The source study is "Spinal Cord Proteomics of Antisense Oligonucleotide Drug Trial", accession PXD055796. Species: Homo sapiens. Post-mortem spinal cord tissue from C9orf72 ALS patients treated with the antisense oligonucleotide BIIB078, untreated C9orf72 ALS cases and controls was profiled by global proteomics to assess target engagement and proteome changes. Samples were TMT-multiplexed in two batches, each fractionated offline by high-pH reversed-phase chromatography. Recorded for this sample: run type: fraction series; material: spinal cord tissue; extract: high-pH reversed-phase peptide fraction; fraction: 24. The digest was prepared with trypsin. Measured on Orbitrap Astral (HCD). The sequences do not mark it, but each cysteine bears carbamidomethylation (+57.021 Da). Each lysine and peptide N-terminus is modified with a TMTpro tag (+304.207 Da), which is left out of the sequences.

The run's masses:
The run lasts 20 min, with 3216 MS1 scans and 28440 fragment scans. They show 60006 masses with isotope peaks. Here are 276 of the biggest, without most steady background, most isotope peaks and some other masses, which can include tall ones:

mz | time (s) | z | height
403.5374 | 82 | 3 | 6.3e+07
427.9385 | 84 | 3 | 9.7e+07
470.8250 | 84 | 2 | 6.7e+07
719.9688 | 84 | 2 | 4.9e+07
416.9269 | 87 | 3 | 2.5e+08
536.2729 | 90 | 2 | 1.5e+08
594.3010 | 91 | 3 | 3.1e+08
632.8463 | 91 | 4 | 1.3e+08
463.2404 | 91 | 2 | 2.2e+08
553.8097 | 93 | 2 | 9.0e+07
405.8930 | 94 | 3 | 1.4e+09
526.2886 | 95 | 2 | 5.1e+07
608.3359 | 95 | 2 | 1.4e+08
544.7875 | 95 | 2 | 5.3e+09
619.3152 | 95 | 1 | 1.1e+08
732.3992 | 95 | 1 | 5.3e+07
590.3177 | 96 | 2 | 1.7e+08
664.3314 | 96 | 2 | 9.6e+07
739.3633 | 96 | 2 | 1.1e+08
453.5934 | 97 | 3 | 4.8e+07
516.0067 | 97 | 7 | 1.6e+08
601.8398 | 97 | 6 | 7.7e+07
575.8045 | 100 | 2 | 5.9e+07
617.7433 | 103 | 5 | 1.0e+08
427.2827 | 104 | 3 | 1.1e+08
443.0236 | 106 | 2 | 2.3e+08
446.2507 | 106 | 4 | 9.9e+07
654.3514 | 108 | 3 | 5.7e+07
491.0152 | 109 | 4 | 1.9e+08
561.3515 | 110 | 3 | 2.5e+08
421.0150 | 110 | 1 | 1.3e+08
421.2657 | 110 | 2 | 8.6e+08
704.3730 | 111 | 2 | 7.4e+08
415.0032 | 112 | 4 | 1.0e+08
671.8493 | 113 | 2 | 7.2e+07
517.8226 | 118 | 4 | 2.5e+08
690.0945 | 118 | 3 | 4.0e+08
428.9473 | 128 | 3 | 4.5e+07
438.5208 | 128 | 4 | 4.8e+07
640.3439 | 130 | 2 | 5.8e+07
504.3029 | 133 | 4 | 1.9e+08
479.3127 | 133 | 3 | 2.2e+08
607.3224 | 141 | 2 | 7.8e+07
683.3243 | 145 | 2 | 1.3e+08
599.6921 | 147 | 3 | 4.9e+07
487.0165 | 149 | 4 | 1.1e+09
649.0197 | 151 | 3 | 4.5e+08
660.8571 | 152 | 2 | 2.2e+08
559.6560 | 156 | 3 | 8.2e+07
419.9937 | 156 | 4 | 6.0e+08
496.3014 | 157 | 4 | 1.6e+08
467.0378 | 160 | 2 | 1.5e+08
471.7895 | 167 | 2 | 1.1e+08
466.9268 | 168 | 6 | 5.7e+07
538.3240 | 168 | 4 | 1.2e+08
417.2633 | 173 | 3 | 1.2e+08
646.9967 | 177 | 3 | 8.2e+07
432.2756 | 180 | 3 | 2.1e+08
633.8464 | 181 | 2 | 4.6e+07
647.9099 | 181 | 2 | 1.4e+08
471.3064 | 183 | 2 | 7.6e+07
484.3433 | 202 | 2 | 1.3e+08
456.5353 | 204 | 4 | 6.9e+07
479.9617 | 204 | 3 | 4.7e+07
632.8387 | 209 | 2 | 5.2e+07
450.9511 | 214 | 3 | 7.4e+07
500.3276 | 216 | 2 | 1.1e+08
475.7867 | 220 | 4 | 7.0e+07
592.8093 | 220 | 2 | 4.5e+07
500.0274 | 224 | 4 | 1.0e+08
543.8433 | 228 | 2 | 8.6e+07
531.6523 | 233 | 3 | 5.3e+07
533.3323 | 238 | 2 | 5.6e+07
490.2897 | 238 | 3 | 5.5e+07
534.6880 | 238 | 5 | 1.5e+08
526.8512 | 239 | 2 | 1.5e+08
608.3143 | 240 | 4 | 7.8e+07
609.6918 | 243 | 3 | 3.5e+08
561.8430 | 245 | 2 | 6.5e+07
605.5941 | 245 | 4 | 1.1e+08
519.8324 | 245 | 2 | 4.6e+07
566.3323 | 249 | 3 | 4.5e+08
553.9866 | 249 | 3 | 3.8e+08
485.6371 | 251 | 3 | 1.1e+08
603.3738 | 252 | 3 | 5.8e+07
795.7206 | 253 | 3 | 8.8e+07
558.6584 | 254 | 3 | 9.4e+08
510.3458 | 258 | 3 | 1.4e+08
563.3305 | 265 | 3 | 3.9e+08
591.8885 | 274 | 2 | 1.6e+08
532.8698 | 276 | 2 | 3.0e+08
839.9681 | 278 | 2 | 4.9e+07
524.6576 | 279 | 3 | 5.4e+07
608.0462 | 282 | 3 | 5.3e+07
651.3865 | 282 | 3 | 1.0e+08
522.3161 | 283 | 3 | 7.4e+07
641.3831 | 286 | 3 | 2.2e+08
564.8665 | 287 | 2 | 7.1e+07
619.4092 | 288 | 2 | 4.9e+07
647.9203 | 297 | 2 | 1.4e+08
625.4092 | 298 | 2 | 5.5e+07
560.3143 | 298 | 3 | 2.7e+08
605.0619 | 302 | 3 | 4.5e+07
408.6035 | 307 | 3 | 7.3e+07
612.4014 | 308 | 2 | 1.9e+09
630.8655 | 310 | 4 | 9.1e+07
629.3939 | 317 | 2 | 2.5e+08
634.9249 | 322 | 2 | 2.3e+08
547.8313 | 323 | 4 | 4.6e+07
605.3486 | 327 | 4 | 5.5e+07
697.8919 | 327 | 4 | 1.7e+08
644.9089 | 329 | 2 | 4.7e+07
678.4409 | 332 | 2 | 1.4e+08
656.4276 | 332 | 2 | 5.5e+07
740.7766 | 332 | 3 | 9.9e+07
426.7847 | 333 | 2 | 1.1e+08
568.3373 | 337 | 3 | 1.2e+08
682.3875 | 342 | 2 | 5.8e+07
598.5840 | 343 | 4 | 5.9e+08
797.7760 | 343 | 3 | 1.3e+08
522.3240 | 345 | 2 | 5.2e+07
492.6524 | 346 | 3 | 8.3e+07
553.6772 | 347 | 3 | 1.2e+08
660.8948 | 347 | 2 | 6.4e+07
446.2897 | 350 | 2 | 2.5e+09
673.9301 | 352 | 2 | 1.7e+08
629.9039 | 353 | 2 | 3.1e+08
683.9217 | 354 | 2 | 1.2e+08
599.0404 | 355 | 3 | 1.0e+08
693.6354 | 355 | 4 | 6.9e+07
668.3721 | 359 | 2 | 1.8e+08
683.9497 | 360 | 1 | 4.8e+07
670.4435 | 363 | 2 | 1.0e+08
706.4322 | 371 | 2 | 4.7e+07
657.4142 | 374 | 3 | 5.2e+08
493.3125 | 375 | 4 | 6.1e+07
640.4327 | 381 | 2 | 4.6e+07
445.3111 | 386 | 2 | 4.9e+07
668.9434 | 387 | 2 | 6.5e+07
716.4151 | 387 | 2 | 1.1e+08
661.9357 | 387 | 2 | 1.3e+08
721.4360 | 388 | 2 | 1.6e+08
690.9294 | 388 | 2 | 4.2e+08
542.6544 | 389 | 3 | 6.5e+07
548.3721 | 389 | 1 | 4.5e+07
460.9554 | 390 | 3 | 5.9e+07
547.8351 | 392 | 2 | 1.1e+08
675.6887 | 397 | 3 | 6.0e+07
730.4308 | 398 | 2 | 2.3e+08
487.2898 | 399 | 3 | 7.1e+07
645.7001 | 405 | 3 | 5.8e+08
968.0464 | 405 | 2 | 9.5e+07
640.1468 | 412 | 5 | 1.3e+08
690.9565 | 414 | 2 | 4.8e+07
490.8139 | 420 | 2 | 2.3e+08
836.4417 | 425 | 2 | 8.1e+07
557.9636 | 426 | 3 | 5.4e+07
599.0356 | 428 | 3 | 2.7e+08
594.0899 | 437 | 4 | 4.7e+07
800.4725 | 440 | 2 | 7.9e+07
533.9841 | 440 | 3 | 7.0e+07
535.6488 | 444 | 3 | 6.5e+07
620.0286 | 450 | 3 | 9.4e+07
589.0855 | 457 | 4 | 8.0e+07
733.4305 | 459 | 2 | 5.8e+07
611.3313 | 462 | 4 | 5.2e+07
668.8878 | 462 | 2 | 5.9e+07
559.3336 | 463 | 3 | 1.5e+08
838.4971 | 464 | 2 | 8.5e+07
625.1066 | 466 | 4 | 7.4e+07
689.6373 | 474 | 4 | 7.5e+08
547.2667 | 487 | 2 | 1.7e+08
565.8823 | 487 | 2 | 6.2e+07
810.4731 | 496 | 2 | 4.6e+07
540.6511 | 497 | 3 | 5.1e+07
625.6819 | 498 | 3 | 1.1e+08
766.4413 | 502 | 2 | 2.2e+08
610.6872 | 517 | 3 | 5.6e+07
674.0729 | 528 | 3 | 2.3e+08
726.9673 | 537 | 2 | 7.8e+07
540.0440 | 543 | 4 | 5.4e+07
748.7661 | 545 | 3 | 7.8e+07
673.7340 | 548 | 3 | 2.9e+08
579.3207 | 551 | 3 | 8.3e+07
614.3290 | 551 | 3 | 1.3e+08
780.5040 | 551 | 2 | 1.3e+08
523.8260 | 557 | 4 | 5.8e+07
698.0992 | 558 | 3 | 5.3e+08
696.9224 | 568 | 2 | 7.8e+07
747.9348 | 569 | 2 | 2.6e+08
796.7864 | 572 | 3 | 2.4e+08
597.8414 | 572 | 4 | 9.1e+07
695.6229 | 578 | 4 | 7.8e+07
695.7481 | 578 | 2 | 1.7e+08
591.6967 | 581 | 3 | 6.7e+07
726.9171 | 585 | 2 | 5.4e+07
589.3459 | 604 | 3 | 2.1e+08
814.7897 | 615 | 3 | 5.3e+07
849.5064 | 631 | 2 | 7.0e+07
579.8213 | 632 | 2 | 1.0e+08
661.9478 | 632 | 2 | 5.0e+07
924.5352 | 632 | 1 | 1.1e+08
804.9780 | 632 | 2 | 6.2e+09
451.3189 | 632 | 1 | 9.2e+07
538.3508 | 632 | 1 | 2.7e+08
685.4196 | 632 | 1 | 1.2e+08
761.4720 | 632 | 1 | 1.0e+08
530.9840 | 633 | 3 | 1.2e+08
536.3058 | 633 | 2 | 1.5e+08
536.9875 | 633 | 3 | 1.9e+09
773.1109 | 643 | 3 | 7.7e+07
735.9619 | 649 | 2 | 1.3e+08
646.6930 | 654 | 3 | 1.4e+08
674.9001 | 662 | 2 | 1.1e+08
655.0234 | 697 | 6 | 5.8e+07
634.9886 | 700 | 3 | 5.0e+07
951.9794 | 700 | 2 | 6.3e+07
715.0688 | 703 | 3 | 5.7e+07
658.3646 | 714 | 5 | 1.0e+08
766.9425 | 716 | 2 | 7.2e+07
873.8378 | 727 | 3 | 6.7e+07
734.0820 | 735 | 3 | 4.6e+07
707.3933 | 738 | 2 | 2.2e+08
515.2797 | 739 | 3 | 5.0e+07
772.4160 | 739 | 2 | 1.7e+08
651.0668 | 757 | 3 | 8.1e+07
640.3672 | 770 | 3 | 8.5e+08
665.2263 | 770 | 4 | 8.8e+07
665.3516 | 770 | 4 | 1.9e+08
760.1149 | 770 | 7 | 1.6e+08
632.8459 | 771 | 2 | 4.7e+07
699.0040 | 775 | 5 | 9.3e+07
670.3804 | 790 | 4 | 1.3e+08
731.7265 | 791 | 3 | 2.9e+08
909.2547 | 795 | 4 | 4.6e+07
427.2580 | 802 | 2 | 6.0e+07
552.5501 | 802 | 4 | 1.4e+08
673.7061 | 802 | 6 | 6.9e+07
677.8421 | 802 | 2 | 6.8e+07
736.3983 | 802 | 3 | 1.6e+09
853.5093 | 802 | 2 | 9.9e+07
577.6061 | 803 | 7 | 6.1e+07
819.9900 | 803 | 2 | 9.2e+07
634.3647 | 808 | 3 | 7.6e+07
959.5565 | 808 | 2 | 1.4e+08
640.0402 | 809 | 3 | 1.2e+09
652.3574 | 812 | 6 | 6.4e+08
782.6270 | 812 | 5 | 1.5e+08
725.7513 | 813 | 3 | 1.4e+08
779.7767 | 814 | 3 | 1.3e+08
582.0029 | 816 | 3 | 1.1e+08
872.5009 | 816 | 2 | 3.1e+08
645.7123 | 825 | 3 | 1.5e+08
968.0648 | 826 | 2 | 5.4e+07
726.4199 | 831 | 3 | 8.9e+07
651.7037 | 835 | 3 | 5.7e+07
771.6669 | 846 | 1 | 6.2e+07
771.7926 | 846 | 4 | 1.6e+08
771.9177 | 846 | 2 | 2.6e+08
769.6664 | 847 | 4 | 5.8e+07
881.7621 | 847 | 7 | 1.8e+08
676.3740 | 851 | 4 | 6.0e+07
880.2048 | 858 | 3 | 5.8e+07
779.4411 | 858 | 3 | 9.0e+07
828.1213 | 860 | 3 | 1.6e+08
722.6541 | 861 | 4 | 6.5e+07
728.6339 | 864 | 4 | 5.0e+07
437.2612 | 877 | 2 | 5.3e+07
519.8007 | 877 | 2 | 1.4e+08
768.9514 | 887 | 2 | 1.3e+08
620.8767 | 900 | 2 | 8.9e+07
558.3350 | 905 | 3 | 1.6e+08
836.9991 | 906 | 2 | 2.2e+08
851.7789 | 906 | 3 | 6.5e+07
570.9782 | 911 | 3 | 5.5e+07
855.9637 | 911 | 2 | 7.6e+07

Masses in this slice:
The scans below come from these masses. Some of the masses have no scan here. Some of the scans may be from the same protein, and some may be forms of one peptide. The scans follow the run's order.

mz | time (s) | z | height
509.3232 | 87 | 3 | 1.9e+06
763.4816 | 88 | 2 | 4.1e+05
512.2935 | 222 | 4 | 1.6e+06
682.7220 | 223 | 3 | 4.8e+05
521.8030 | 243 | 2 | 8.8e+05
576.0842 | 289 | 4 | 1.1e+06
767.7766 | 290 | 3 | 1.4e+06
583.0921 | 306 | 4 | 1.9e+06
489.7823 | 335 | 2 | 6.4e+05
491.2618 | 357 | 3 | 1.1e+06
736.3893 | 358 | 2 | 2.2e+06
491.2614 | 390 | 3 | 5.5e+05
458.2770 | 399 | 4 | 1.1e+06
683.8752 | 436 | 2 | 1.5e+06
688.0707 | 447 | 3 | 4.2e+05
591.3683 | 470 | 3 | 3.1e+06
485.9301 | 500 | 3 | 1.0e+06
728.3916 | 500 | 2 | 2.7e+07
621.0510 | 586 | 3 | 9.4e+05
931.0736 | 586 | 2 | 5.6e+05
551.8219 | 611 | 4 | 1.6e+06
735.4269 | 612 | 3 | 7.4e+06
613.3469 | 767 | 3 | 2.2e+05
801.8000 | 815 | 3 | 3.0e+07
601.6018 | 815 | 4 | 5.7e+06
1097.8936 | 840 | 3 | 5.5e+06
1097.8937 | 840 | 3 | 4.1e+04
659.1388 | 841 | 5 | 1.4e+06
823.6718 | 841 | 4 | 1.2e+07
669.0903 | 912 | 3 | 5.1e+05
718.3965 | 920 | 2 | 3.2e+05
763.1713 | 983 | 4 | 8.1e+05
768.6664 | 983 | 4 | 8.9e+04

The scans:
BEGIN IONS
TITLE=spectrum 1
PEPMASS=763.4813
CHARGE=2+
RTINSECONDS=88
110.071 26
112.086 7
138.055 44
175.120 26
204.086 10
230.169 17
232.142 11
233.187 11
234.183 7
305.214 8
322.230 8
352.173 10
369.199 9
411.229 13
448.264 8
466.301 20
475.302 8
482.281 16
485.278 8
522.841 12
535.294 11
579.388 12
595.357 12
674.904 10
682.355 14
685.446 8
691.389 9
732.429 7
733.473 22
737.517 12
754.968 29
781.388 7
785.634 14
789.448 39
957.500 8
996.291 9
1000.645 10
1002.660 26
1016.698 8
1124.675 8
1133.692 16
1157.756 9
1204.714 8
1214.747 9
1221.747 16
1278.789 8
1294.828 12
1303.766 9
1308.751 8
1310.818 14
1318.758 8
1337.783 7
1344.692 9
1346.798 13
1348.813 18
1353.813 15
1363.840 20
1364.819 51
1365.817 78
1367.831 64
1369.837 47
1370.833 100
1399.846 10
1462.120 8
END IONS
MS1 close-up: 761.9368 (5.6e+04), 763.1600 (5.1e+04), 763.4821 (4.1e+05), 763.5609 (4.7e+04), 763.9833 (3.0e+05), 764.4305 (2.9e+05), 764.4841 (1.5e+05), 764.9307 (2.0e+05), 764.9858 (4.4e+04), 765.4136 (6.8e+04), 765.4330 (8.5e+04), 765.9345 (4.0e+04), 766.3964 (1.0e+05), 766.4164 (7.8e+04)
Matches:
- KGHLIHGR, 99%
Peaks accounted for: 110.07 imm H, 112.09 imm R-NH3, 175.12 y1, 232.14 y2, 305.21 whole tag, 352.17 y3-NH3, 369.20 y3, 482.28 y4, 522.84 b4++, 579.39 b5++, 595.36 y5, 732.43 y6, 737.52 b1, 754.97 precursor-NH3++, 789.45 y7, 1157.76 b5, 1294.83 b6

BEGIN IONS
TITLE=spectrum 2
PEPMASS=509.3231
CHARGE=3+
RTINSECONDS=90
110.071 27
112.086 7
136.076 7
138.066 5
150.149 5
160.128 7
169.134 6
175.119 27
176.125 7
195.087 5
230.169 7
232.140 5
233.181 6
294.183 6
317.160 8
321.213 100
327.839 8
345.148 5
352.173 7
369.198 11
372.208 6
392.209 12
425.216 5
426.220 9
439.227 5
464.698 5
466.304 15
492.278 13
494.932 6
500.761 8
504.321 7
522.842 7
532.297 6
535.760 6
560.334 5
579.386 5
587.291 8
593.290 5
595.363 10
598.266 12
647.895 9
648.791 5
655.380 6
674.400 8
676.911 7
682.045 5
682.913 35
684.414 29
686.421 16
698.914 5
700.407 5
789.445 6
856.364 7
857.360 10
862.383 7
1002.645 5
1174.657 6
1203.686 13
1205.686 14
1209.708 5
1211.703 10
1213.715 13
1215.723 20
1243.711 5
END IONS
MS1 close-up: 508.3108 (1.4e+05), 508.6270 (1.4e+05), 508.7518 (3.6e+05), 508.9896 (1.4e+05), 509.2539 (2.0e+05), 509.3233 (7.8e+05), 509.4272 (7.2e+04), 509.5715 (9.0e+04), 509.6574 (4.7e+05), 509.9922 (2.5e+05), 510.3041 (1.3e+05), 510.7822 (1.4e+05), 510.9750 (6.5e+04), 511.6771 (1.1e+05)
Same neutral mass as scan 1, in a different charge state and at about the same time. Recurring here: scan 1's b4++, b5++, y1, y2, y3, y5 and y7.
Matches:
- KGHLIHGR, 99%
Peaks accounted for: 110.07 imm H, 112.09 imm R-NH3, 175.12 y1, 232.14 y2, 352.17 y3-NH3, 369.20 y3, 466.30 b3++, 522.84 b4++, 579.39 b5++, 595.36 y5, 789.45 y7

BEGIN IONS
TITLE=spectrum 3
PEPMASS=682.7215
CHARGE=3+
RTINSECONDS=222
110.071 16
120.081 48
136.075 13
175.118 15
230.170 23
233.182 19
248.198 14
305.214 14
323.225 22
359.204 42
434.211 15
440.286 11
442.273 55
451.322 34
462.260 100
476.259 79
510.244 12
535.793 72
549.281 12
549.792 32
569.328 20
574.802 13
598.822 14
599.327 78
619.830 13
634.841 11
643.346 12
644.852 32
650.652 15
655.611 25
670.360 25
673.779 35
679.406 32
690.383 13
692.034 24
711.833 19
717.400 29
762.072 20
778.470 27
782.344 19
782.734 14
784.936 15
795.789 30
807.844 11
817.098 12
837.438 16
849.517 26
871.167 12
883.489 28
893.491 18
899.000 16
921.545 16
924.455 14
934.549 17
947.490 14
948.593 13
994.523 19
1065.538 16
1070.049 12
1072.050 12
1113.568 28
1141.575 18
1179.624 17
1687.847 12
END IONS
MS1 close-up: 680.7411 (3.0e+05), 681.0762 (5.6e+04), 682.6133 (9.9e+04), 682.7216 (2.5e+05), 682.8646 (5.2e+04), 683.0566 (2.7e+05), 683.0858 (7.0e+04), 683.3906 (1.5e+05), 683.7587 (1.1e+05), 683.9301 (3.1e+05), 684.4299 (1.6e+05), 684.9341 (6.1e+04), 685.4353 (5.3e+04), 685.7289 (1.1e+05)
Matches:
- HFAGPHFVAVNNK, 99%
Peaks accounted for: 110.07 imm H, 120.08 imm F, 305.21 whole tag, 359.20 b4++, 442.27 b1, 451.32 y1, 476.26 b6++, 549.79 b7++, 599.33 b8++, 634.84 b9++, 679.41 y3, 717.40 b4, 778.47 y4, 849.52 y5, 948.59 y6, 1179.62 b8-H2O

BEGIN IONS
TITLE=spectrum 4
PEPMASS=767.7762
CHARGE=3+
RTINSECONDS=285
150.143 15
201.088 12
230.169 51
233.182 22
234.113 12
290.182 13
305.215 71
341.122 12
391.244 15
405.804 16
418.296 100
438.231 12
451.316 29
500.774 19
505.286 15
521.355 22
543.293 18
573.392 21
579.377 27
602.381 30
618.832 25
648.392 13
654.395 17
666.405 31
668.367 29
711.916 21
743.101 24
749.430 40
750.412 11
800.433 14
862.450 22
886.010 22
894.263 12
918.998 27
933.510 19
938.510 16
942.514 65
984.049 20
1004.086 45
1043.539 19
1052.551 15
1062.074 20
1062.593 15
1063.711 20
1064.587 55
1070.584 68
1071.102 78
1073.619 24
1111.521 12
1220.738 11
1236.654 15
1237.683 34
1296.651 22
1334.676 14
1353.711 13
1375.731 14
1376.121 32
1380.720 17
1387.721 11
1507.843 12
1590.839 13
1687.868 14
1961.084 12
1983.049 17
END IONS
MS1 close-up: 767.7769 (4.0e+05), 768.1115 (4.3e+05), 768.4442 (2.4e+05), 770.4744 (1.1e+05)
Matches:
- LPSRPPLPGSGGSQSGAK, 90%
Peaks accounted for: 305.22 whole tag, 418.30 b1, 451.32 y1, 579.38 y3, 602.38 b3, 618.83 y11++, 648.39 y4-H2O, 666.41 y4, 933.51 y17-H2O++, 938.51 y7, 942.51 y17++, 1236.65 y11, 1507.84 b13

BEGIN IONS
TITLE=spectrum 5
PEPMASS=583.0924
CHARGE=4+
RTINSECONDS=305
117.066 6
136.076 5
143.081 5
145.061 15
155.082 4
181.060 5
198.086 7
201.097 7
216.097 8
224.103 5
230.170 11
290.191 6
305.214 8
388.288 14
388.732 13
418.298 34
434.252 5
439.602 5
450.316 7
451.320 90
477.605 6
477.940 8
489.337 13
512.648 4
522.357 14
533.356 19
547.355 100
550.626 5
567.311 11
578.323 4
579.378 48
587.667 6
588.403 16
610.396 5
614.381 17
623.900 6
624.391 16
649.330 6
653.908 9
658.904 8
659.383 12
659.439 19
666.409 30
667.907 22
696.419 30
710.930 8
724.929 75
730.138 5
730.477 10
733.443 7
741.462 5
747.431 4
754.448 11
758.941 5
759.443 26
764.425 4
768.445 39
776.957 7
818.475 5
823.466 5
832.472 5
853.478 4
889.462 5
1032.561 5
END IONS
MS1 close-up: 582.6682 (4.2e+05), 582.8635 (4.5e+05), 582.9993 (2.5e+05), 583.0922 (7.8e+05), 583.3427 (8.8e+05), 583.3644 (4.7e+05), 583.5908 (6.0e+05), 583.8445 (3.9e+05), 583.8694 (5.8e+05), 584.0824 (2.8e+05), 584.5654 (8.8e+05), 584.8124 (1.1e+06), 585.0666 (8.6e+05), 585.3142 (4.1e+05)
Against scan 4, the neutral mass is about 28.03 Da heavier. Recurring here: that scan's b1, y1, y3 and y4.
Matches:
- LPSR[+28.0313]PPLPGSGGSQSGAK, 75%
Peaks accounted for: 117.07 internal-GS-CO, 145.06 internal-GS, 155.08 internal-PG, 198.09 internal-SQ-H2O, 216.10 internal-SQ, 290.19 y3++, 305.21 whole tag, 388.73 y5-H2O++, 418.30 b1, 451.32 y1, 522.36 y2, 547.36 b7++, 579.38 y3, 624.39 b9++, 658.90 b10-H2O++, 666.41 y4, 667.91 b10++, 696.42 b11++, 724.93 b12++, 759.44 b13-H2O++, 768.45 b13++, 823.47 b14-H2O++, 832.47 b14++

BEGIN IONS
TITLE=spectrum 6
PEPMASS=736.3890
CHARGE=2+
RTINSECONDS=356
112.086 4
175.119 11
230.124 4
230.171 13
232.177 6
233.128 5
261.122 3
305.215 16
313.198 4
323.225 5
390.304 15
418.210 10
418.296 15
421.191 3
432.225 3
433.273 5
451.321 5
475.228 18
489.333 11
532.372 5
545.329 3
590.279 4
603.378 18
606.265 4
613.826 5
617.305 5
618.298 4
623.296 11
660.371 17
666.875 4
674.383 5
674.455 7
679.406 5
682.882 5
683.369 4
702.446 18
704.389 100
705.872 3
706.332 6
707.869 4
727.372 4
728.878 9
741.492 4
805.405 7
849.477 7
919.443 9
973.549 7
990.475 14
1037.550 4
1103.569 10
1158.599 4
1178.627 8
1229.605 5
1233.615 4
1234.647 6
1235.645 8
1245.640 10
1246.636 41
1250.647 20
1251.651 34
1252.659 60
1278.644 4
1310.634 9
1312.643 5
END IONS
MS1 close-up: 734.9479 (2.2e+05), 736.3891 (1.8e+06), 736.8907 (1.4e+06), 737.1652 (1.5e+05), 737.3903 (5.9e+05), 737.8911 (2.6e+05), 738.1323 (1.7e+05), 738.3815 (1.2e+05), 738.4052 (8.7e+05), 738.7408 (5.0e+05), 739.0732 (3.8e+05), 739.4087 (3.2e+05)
Matches:
- LANVM[+15.9949]MGPYR, 99%
Peaks accounted for: 112.09 imm R-NH3, 175.12 y1, 305.22 whole tag, 390.30 a1, 418.21 y3-NH3, 418.30 b1, 475.23 y4-NH3, 489.33 b2, 603.38 b3, 606.27 y5-NH3, 623.30 y5, 674.46 a4, 702.45 b4, 704.39 precursor-CH4SO++, 706.33 y6-CH4SO, 727.37 precursor-H2O++, 805.41 y7-CH4SO, 849.48 b5, 919.44 y8-CH4SO, 973.55 b7-CH4SO, 990.48 y9-CH4SO, 1037.55 b7

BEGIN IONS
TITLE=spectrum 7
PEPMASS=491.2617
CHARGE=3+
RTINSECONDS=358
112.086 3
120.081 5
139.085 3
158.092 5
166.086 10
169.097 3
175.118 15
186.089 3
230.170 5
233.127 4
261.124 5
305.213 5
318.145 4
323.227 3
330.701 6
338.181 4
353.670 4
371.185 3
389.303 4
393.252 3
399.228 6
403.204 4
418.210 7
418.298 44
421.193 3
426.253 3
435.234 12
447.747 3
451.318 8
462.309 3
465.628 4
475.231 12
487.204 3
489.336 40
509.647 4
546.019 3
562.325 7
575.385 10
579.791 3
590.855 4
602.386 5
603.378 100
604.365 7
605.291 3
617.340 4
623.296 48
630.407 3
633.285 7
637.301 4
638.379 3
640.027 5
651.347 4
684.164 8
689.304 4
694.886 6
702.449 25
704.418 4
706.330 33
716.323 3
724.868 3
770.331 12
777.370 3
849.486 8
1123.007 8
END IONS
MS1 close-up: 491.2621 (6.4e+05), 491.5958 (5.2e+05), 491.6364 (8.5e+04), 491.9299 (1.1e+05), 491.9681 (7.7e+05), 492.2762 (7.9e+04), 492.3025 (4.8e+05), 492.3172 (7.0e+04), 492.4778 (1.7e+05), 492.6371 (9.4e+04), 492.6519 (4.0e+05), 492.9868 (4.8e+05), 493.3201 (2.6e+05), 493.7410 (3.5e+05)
Same neutral mass as scan 6, at another charge and at about the same time. Shared peaks include that scan's b1, b2, b3, b4, b5, y1 and y5.
Matches:
- LANVM[+15.9949]MGPYR, 99%
Peaks accounted for: 112.09 imm R-NH3, 158.09 y1-NH3, 175.12 y1, 186.09 internal-AN, 233.13 internal-PY-CO, 261.12 internal-PY, 305.21 whole tag, 318.15 internal-GPY, 338.18 y2, 418.21 y3-NH3, 418.30 b1, 435.23 y3, 475.23 y4-NH3, 489.34 b2, 575.39 a3, 603.38 b3, 623.30 y5, 702.45 b4, 706.33 y6-CH4SO, 770.33 y6, 849.49 b5

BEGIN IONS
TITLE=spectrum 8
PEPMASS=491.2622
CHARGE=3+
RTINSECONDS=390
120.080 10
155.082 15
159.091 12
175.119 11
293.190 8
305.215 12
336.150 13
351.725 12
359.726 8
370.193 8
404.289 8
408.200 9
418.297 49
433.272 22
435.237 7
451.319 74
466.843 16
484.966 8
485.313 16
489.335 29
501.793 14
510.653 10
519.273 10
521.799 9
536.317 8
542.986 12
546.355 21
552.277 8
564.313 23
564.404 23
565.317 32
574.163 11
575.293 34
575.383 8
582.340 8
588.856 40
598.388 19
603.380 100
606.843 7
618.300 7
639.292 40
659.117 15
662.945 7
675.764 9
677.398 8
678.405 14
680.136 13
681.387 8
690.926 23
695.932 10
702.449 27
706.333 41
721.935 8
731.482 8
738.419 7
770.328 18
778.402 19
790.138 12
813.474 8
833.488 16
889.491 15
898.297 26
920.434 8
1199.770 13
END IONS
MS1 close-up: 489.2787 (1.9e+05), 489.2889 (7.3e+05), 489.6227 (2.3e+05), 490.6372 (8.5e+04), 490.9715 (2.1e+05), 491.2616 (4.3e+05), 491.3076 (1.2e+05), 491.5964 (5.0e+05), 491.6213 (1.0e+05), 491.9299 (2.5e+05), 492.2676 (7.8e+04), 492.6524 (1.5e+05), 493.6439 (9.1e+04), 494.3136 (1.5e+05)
The same neutral mass as scan 6, at another charge. A modification may sit on another residue here, which would move the fragments between the two sites. Recurring here: that scan's b1, b2, b3, b4 and y1.
Matches:
- LANVMM[+15.9949]GPYR, 99%
Peaks accounted for: 175.12 y1, 305.22 whole tag, 418.30 b1, 435.24 y3, 489.34 b2, 575.29 y5-CH4SO, 575.38 a3, 603.38 b3, 639.29 y5, 702.45 b4, 706.33 y6-CH4SO, 770.33 y6, 833.49 b5

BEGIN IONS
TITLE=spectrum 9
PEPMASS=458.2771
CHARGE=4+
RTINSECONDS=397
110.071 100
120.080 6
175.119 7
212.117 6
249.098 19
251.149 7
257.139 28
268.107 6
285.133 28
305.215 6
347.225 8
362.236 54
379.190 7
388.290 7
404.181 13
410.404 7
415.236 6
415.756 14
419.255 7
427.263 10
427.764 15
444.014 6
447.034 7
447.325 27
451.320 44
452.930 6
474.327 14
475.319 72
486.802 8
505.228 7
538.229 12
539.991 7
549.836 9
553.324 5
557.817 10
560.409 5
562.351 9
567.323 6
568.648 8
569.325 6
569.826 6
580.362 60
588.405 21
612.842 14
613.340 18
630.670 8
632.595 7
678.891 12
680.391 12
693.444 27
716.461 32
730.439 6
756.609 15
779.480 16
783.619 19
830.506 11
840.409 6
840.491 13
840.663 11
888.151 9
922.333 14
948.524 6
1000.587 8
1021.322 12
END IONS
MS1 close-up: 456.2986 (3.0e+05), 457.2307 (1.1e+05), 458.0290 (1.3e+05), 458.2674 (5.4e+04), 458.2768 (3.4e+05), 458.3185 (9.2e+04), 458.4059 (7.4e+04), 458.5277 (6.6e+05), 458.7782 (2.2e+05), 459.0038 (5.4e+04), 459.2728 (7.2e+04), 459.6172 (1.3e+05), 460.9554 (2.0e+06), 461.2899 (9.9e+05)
Matches:
- GILQHFHIEK, 99%
Peaks accounted for: 110.07 imm H, 120.08 imm F, 251.15 internal-HI, 257.14 internal-HF-CO, 285.13 internal-HF, 305.22 whole tag, 347.23 y3++, 362.24 b1, 415.76 y4++, 427.26 b5++, 447.33 a2, 451.32 y1, 475.32 b2, 557.82 y6++, 560.41 a3, 562.35 y2-H2O, 569.33 b7++, 569.83 b7++ 13C, 580.36 y2, 588.41 b3, 612.84 y7-H2O++, 613.34 y7-NH3++, 693.44 y3, 716.46 b4, 830.51 y4, 1000.59 b6

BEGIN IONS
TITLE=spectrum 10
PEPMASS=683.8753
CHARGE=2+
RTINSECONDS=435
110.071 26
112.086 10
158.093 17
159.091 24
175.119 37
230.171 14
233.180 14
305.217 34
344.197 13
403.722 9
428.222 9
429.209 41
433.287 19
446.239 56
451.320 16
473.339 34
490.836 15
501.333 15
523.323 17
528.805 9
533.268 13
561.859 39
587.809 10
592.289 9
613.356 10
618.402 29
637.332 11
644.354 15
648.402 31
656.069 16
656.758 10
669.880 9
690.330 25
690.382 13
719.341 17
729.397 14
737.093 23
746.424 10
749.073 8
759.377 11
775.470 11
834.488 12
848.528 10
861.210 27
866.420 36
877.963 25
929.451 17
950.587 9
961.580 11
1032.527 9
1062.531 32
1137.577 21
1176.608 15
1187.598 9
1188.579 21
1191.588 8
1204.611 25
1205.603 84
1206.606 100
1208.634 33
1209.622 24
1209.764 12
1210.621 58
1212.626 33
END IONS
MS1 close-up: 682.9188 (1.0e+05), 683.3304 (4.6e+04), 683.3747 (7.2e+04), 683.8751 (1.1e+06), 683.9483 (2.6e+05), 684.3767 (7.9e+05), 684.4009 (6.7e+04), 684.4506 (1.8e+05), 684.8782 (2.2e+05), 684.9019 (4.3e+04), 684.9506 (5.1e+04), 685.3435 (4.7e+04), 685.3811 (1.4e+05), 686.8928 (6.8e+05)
Matches:
- PVFWSPSSR, 99%
Peaks accounted for: 112.09 imm R-NH3, 158.09 y1-NH3, 159.09 imm W, 175.12 y1, 305.22 whole tag, 428.22 y4-H2O, 429.21 y4-NH3, 446.24 y4, 473.34 a2, 501.33 b2, 533.27 y5, 648.40 b3, 719.34 y6, 834.49 b4, 866.42 y7

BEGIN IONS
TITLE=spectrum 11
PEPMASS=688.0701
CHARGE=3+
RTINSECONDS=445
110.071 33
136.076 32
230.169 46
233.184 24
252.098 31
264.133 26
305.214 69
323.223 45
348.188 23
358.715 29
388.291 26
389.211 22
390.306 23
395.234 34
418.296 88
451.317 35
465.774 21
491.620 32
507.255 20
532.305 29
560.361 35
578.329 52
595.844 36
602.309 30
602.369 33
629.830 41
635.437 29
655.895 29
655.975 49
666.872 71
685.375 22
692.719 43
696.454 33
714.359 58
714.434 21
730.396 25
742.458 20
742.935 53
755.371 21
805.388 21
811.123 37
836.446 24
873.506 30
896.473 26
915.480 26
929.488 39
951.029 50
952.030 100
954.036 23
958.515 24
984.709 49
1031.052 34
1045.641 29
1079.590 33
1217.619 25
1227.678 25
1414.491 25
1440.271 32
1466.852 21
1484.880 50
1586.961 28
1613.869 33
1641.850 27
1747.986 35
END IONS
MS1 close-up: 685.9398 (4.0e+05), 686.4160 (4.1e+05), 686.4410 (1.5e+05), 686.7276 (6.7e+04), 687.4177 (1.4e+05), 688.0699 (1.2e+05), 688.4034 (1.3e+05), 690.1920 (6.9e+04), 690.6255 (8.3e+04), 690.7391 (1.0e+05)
Matches:
- ICPPSSLLPADRK, 90%
Peaks accounted for: 305.21 whole tag, 418.30 b1, 451.32 y1, 578.33 b2, 602.37 y8++, 742.94 y11++, 873.51 y5-NH3, 1466.85 y11-H2O

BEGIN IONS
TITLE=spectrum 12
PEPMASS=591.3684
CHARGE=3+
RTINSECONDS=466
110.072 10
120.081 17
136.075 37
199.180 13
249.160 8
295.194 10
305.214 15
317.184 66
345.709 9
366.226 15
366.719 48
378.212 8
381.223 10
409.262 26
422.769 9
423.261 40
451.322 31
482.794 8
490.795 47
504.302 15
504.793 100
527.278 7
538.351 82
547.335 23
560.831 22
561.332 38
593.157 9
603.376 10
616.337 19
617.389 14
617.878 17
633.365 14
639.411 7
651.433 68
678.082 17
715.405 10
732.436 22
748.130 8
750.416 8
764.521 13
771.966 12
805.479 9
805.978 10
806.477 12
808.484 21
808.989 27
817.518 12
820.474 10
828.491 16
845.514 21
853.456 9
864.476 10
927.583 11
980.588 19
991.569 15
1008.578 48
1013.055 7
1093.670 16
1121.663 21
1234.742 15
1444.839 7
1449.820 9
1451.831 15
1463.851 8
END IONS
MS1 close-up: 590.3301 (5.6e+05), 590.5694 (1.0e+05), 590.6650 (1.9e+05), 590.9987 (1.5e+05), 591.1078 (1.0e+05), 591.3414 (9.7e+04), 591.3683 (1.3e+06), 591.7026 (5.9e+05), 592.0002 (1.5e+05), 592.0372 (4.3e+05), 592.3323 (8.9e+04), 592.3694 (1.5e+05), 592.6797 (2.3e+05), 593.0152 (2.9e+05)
Matches:
- RGDVIYILSK, 99%
Peaks accounted for: 136.08 imm Y, 305.21 whole tag, 317.18 b3++, 366.72 b4++, 423.26 b5++, 451.32 y1, 504.79 b6++, 538.35 y2, 561.33 b7++, 616.34 b3-NH3, 617.88 b8++, 633.37 b3, 651.43 y3, 715.41 b4-NH3, 732.44 b4, 764.52 y4, 817.52 a5, 828.49 b5-NH3, 845.51 b5, 927.58 y5, 980.59 a6, 1008.58 b6, 1093.67 a7, 1121.66 b7, 1234.74 b8

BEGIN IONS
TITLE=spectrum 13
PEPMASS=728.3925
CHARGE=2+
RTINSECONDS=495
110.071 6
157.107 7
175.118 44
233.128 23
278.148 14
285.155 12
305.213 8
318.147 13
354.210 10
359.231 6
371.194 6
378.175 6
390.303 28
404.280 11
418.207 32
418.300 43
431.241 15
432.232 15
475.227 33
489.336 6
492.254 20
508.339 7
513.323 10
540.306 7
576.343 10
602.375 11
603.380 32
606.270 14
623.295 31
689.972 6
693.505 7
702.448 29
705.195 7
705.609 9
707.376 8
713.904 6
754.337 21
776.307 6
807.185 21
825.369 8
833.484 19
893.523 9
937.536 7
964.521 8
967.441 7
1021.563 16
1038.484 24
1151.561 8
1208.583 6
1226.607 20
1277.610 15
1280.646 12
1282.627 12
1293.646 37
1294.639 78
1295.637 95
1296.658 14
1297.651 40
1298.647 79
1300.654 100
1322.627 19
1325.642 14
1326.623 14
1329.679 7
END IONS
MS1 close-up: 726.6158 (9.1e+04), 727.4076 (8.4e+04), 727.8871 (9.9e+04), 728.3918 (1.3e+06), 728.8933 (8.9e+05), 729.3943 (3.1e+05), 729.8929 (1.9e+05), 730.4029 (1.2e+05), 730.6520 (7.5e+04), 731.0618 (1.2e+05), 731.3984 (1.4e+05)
Compared with scan 7, the neutral mass is about 15.99 Da lighter. Shared peaks include that scan's b1, b2, b3, b4, y1 and y5. Moved by the same mass: scan 7's b5 to 833.48, y6 to 754.34.
Matches:
- LANVMMGPYR, 99%
Peaks accounted for: 157.11 y1-H2O, 175.12 y1, 285.16 internal-ANV, 305.21 whole tag, 318.15 internal-GPY, 390.30 a1, 418.21 y3-NH3, 418.30 b1, 475.23 y4-NH3, 489.34 b2, 492.25 y4, 603.38 b3, 606.27 y5-NH3, 623.30 y5, 702.45 b4, 754.34 y6, 833.48 b5, 964.52 b6, 967.44 y8, 1021.56 b7, 1038.48 y9

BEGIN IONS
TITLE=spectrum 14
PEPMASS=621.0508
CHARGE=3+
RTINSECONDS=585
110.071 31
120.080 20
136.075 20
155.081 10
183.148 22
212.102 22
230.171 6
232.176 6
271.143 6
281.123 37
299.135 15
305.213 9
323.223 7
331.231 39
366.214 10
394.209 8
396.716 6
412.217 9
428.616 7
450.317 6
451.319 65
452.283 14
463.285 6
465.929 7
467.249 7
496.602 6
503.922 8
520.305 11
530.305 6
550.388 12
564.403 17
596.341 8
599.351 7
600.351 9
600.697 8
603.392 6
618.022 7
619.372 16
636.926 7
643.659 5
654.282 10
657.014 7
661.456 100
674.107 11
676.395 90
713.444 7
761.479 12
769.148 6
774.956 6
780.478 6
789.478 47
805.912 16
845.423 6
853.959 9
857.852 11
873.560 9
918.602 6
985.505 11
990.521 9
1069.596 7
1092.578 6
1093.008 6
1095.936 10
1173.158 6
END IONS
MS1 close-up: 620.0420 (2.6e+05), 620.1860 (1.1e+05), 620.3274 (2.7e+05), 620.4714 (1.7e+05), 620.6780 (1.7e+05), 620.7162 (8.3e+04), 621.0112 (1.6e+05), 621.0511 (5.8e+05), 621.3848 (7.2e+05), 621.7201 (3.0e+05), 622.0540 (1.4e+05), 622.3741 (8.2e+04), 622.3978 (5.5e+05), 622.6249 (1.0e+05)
Matches:
- ASGVGLPGGSLPIK, 99%
Peaks accounted for: 155.08 internal-PG, 212.10 internal-PGG, 299.14 internal-PGGS, 305.21 whole tag, 331.23 y3++, 412.22 internal-PGGSL, 451.32 y1, 463.29 b2, 520.31 b3, 564.40 y2, 619.37 b4, 661.46 y3, 676.40 b5, 761.48 a6, 789.48 b6, 918.60 y6, 1069.60 b10-H2O

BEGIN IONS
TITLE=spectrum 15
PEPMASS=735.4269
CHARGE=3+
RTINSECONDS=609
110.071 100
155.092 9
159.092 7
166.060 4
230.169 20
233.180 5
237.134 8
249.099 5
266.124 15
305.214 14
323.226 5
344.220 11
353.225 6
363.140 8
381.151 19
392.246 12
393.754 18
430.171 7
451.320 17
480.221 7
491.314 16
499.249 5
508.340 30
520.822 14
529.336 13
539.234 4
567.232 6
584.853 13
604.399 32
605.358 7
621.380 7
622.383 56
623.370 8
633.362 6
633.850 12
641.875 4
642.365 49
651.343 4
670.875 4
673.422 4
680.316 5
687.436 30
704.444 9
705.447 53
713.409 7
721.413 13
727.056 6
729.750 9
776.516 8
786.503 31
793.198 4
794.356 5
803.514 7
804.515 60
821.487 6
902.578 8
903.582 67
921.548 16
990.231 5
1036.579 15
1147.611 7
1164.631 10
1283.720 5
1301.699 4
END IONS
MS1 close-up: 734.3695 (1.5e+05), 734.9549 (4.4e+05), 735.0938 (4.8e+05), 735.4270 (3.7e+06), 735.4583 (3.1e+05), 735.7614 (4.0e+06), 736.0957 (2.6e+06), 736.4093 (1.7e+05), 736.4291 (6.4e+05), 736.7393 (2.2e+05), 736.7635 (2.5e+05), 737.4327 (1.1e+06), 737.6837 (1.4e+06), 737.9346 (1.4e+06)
Matches:
- SVLTVVHQDWLNGK, 99%
Peaks accounted for: 110.07 imm H, 159.09 imm W, 237.13 internal-VH, 266.12 internal-HQ, 305.21 whole tag, 381.15 internal-HQD, 392.25 b1, 430.17 internal-QDW, 451.32 y1, 480.22 internal-VHQD, 491.31 b2, 508.34 y2, 520.82 b7++, 567.23 internal-HQDW, 584.85 b8++, 604.40 b3, 605.36 y3-NH3, 622.38 y3, 633.36 b9-H2O++, 633.85 b9-NH3++, 642.37 b9++, 651.34 y8++, 687.44 b4-H2O, 705.45 b4, 729.75 precursor-NH3+++, 776.52 a5, 786.50 b5-H2O, 804.52 b5, 903.58 b6, 921.55 y5, 1036.58 y6, 1147.61 y7-NH3, 1164.63 y7, 1283.72 b9, 1301.70 y8

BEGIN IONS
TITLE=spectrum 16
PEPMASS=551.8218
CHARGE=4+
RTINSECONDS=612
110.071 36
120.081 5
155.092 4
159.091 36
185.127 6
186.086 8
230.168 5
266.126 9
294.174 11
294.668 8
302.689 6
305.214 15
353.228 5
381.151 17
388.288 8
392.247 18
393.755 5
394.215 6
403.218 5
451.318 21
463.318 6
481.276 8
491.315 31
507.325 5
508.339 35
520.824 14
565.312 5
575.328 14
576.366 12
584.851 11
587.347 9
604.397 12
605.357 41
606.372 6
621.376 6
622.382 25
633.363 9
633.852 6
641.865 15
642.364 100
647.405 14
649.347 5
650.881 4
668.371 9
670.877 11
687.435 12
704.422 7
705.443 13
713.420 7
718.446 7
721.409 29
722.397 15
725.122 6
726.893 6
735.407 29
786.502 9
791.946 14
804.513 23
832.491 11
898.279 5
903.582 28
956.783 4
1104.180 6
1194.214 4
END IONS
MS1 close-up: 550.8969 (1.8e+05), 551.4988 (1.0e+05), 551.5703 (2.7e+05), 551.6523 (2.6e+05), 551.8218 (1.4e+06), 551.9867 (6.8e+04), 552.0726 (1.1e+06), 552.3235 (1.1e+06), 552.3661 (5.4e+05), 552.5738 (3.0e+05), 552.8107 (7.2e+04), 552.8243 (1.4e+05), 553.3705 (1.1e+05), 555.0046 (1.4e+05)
The same neutral mass as scan 15, in a different charge state and at about the same time. The peaks in common include scan 15's b5, b6, b7++, b8++, b9++, y1, y2 and y3.
Matches:
- SVLTVVHQDWLNGK, 99%
Peaks accounted for: 110.07 imm H, 159.09 imm W, 266.13 internal-HQ, 305.21 whole tag, 381.15 internal-HQD, 392.25 b1, 451.32 y1, 463.32 a2, 491.32 b2, 508.34 y2, 520.82 b7++, 584.85 b8++, 604.40 b3, 605.36 y3-NH3, 622.38 y3, 633.36 b9-H2O++, 633.85 b9-NH3++, 642.36 b9++, 687.44 b4-H2O, 705.44 b4, 718.45 y4-NH3, 726.89 b10-NH3++, 735.41 b10++, 786.50 b5-H2O, 791.95 b11++, 804.51 b5, 903.58 b6

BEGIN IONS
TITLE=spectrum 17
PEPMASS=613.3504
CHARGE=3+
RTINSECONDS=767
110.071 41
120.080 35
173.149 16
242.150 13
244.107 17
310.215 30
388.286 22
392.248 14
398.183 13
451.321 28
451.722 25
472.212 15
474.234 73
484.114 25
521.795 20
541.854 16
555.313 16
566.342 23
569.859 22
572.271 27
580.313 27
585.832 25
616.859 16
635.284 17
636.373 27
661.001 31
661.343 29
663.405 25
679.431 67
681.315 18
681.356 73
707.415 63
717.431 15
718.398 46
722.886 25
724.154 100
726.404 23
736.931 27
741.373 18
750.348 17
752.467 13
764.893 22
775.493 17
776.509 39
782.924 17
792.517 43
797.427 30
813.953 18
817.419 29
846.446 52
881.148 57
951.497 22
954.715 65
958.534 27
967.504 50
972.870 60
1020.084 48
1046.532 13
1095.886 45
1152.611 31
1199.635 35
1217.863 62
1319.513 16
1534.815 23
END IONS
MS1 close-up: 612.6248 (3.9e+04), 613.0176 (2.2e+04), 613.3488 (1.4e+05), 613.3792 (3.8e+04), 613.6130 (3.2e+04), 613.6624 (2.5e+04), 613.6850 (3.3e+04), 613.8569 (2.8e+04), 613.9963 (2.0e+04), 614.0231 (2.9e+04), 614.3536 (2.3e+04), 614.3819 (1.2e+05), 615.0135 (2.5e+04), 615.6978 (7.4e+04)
Matches:
- SYFNMVLIDK, 90%
Peaks accounted for: 120.08 imm F, 392.25 b1, 451.32 y1, 555.31 b2, 566.34 y2, 679.43 y3, 775.49 y4-NH3, 792.52 y4, 1046.53 b6

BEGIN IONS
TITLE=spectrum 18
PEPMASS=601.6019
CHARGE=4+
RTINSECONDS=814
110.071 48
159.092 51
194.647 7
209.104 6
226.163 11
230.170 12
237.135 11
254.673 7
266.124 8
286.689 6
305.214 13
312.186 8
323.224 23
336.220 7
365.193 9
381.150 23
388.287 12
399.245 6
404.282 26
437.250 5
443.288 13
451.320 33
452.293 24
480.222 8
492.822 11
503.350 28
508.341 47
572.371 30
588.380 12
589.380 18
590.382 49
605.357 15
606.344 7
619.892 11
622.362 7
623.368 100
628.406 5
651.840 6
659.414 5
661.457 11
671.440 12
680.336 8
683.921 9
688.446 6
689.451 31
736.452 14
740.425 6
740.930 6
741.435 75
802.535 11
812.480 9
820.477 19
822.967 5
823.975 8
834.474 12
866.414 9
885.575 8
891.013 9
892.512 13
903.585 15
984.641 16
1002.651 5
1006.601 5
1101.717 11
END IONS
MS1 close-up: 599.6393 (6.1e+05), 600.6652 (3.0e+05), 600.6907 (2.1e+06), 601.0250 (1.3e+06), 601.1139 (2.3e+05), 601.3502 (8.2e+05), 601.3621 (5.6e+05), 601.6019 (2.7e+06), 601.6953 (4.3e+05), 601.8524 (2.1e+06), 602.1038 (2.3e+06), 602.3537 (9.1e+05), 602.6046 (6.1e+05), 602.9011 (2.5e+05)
Matches:
- VVSVLTVVHQDWLN[+0.9840]GK, 99%
Peaks accounted for: 110.07 imm H, 159.09 imm W, 226.16 y1++, 237.14 internal-VH, 254.67 y2++, 266.12 internal-HQ, 305.21 whole tag, 312.19 y3++, 365.19 internal-VHQ, 381.15 internal-HQD, 404.28 b1, 437.25 internal-TVVH, 451.32 y1, 480.22 internal-VHQD, 503.35 b2, 508.34 y2, 572.37 b3-H2O, 590.38 b3, 605.36 y3-H2O, 606.34 y3-NH3, 619.89 b9++, 623.37 y3, 651.84 y8++, 661.46 a4, 671.44 b4-H2O, 683.92 b10++, 689.45 b4, 736.45 y4, 741.44 b11++, 802.54 b5, 834.47 b12++, 885.58 b6-H2O, 891.01 b13++, 903.59 b6, 984.64 b7-H2O, 1002.65 b7, 1101.72 b8

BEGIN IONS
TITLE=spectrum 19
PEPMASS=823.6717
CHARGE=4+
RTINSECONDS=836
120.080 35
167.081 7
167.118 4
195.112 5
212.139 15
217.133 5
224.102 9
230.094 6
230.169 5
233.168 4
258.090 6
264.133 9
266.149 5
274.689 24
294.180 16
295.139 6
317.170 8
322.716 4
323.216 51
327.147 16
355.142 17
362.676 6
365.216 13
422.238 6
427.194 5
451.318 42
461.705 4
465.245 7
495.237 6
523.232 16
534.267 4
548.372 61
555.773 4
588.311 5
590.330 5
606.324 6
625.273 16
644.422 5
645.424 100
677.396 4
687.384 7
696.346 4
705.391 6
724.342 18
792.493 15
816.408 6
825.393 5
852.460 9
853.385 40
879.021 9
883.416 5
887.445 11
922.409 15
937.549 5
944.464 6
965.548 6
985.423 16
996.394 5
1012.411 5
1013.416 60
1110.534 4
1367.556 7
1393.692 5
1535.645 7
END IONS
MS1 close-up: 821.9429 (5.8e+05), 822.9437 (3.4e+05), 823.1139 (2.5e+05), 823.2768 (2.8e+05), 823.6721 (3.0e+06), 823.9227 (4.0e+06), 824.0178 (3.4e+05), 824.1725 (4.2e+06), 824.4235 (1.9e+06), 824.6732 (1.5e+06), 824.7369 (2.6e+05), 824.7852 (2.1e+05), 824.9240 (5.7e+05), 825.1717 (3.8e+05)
Matches:
- CCVECPPCPAPPVAGPSVFLFPPK, 90%
Peaks accounted for: 120.08 imm F, 167.12 internal-PP-CO, 195.11 internal-PP, 230.09 internal-CP-CO, 258.09 internal-CP, 266.15 internal-PAP, 274.69 y2++, 294.18 internal-PPV, 323.22 y3++, 355.14 internal-CPP, 365.22 internal-APPV, 422.24 internal-PPVAG, 451.32 y1, 465.25 b1, 523.23 internal-PPCPA, 548.37 y2, 625.27 b2, 645.42 y3, 696.35 a3, 724.34 b3, 792.49 y4, 825.39 a4, 853.39 b4, 879.02 y14++, 985.42 a5, 1013.42 b5, 1367.56 b8, 1535.65 b10

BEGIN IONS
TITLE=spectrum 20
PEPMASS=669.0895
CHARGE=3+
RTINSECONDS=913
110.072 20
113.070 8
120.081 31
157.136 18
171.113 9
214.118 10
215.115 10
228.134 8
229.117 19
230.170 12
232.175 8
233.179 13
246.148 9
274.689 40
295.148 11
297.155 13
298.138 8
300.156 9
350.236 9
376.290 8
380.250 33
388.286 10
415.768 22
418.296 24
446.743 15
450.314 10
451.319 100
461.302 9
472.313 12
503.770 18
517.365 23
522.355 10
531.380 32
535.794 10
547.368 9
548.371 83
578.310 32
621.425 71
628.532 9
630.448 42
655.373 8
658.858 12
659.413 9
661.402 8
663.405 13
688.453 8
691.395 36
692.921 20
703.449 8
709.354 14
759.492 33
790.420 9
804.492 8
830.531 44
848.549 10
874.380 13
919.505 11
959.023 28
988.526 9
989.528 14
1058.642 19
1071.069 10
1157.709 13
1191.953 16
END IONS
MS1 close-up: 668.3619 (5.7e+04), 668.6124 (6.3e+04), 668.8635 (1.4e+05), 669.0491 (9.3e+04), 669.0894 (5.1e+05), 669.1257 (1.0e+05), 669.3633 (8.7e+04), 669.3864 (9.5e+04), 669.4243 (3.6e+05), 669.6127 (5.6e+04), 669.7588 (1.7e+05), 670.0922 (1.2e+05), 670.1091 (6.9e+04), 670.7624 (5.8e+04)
Matches:
- LLVEALDVNIGIK, 99%
Peaks accounted for: 300.16 internal-VEA, 418.30 b1, 451.32 y1, 531.38 b2, 621.43 y3, 630.45 b3, 663.41 precursor-NH3+++, 759.49 b4, 830.53 b5, 848.55 y5, 1058.64 b7, 1157.71 b8

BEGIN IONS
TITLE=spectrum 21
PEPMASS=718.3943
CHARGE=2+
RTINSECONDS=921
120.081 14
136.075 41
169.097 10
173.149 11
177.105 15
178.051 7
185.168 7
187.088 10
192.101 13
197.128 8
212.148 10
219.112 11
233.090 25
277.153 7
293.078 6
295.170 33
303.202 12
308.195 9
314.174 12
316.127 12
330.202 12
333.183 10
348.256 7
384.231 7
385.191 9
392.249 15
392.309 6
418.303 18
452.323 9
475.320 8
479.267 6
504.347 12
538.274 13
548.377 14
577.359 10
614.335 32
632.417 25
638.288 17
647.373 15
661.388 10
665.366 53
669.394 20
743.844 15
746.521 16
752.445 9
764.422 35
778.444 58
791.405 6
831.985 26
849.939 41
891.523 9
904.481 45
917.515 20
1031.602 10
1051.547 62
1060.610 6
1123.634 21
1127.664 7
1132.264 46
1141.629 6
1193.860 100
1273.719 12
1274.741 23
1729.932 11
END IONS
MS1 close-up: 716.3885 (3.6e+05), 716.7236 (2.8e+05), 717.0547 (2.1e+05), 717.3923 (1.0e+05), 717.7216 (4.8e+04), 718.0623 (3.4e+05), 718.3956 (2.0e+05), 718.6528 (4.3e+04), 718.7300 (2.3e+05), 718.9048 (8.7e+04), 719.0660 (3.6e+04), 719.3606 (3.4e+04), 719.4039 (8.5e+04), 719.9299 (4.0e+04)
Matches:
- SLCLLYSLY, 95%
Peaks accounted for: 136.08 imm Y, 295.17 y2, 392.25 b1, 665.37 b3, 778.44 b4, 891.52 b5, 1123.63 b7-H2O, 1141.63 b7

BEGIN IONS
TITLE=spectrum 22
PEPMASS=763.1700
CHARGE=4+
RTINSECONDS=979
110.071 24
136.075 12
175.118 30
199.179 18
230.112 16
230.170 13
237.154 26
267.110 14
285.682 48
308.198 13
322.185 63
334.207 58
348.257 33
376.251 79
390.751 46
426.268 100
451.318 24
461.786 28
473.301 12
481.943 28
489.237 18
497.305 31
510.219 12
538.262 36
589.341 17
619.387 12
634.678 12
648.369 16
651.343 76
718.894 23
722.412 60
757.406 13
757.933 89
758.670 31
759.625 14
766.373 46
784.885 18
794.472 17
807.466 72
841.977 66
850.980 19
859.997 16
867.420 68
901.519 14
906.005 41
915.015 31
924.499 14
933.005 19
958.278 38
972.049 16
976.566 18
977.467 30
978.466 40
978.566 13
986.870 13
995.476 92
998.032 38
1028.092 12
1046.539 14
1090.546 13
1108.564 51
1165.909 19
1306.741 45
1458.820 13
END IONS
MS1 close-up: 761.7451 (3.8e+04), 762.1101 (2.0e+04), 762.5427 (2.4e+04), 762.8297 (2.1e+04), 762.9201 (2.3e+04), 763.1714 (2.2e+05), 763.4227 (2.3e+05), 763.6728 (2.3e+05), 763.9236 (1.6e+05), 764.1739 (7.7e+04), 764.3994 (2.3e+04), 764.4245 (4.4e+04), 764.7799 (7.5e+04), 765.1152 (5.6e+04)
Matches:
- APPPLAAALAHEAVSQLLQTDLSEFR, 99%
Peaks accounted for: 110.07 imm H, 175.12 y1, 230.11 internal-QT, 267.11 internal-HE, 308.20 internal-PPL, 322.19 y2, 348.26 a1, 376.25 b1, 473.30 b2, 489.24 y8-H2O++, 538.26 y4, 651.34 y5, 722.41 b12++, 757.41 y21+++, 757.93 b13++, 758.67 precursor-H2O++++, 766.37 y6, 807.47 b14++, 841.98 b15-H2O++, 850.98 b15++, 867.42 y7, 906.01 b16-H2O++, 915.02 b16++, 977.47 y8-H2O, 978.47 y8-NH3, 995.48 y8, 1028.09 b18++, 1090.55 y9-H2O, 1108.56 y9

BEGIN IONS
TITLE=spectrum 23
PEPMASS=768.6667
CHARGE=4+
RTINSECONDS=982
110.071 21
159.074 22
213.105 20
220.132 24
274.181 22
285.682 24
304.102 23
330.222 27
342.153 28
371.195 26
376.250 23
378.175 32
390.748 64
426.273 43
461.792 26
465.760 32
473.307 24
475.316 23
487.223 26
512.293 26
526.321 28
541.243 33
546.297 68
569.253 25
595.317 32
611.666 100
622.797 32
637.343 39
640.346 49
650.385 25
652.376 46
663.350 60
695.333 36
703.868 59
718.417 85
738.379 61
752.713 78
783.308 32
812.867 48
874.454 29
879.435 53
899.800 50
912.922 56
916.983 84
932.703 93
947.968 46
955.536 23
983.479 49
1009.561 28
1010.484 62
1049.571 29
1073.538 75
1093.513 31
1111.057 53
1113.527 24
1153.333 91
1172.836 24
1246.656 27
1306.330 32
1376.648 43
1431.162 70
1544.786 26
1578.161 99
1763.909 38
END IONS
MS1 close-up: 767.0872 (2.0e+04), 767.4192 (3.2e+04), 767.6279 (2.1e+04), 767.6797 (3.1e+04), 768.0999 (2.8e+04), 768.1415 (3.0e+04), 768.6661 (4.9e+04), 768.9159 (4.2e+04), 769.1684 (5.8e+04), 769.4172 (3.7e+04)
Matches:
- APPPLAAALAHEAVSQLLQTDLSEFR with a sodium ion in place of a proton (+21.982 Da) (unlocalised), 40%
Peaks accounted for: 110.07 imm H, 376.25 b1, 473.31 b2, 879.44 y15++, 947.97 y16++, 983.48 y17++, 1111.06 y20++

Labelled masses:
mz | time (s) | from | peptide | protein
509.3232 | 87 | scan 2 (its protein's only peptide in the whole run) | KGHLIHGR | ASAH1 (rests on one peptide)
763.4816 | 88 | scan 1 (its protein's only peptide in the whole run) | KGHLIHGR | ASAH1 (rests on one peptide)
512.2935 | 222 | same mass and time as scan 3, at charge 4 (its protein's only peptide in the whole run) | HFAGPHFVAVNNK | TRIM3 (rests on one peptide)
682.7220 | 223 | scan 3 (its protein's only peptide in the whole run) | HFAGPHFVAVNNK | TRIM3 (rests on one peptide)
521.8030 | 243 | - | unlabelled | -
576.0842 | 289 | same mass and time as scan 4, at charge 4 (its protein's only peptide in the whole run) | LPSRPPLPGSGGSQSGAK | PPME1 (rests on one peptide)
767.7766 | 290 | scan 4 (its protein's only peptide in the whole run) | LPSRPPLPGSGGSQSGAK | PPME1 (rests on one peptide)
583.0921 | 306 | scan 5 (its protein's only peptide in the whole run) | LPSR[+28.0313]PPLPGSGGSQSGAK (uncertain) | PPME1, if the peptide is right (rests on one peptide)
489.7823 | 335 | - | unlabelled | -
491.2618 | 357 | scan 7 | LANVM[+15.9949]MGPYR | VCL
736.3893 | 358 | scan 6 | LANVM[+15.9949]MGPYR | VCL
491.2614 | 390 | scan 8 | LANVMM[+15.9949]GPYR | VCL
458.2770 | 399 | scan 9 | GILQHFHIEK | CHRDL1
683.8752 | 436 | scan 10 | PVFWSPSSR | IARS2
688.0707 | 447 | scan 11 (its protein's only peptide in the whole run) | ICPPSSLLPADRK | KCTD16 (rests on one peptide)
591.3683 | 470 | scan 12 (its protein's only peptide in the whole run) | RGDVIYILSK | SKAP2 (rests on one peptide)
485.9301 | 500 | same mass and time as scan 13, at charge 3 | LANVMMGPYR | VCL
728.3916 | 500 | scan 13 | LANVMMGPYR | VCL
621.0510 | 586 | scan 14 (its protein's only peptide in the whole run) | ASGVGLPGGSLPIK | LDB3 (rests on one peptide)
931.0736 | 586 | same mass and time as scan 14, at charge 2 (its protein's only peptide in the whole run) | ASGVGLPGGSLPIK | LDB3 (rests on one peptide)
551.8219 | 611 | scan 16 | SVLTVVHQDWLNGK | IGHG2
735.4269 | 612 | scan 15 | SVLTVVHQDWLNGK | IGHG2
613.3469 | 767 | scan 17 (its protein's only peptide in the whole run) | SYFNMVLIDK | SRPX2 (rests on one peptide)
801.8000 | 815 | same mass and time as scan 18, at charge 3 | VVSVLTVVHQDWLN[+0.9840]GK | IGHG2
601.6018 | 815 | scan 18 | VVSVLTVVHQDWLN[+0.9840]GK | IGHG2
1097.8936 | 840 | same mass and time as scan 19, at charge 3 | CCVECPPCPAPPVAGPSVFLFPPK | IGHG2
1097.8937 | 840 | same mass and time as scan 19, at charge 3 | CCVECPPCPAPPVAGPSVFLFPPK | IGHG2
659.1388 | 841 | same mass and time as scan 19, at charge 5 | CCVECPPCPAPPVAGPSVFLFPPK | IGHG2
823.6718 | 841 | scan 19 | CCVECPPCPAPPVAGPSVFLFPPK | IGHG2
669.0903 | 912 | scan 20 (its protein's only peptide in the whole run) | LLVEALDVNIGIK | BBOX1 (rests on one peptide)
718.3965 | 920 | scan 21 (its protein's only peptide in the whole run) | SLCLLYSLY | ACOX1 (rests on one peptide)
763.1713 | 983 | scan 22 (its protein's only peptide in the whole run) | APPPLAAALAHEAVSQLLQTDLSEFR | PPM1F (rests on one peptide)
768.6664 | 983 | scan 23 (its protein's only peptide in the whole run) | APPPLAAALAHEAVSQLLQTDLSEFR with a sodium ion in place of a proton (+21.982 Da); the site is not settled (only a guess) | PPM1F, if the peptide is right (rests on one peptide)

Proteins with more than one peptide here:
- Scans 15, 16, 18 and 19: 3 peptides of Immunoglobulin heavy constant gamma 2 (IGHG2, P01859). These scans cover residues 102-125 and 181-196 of its 395 residues.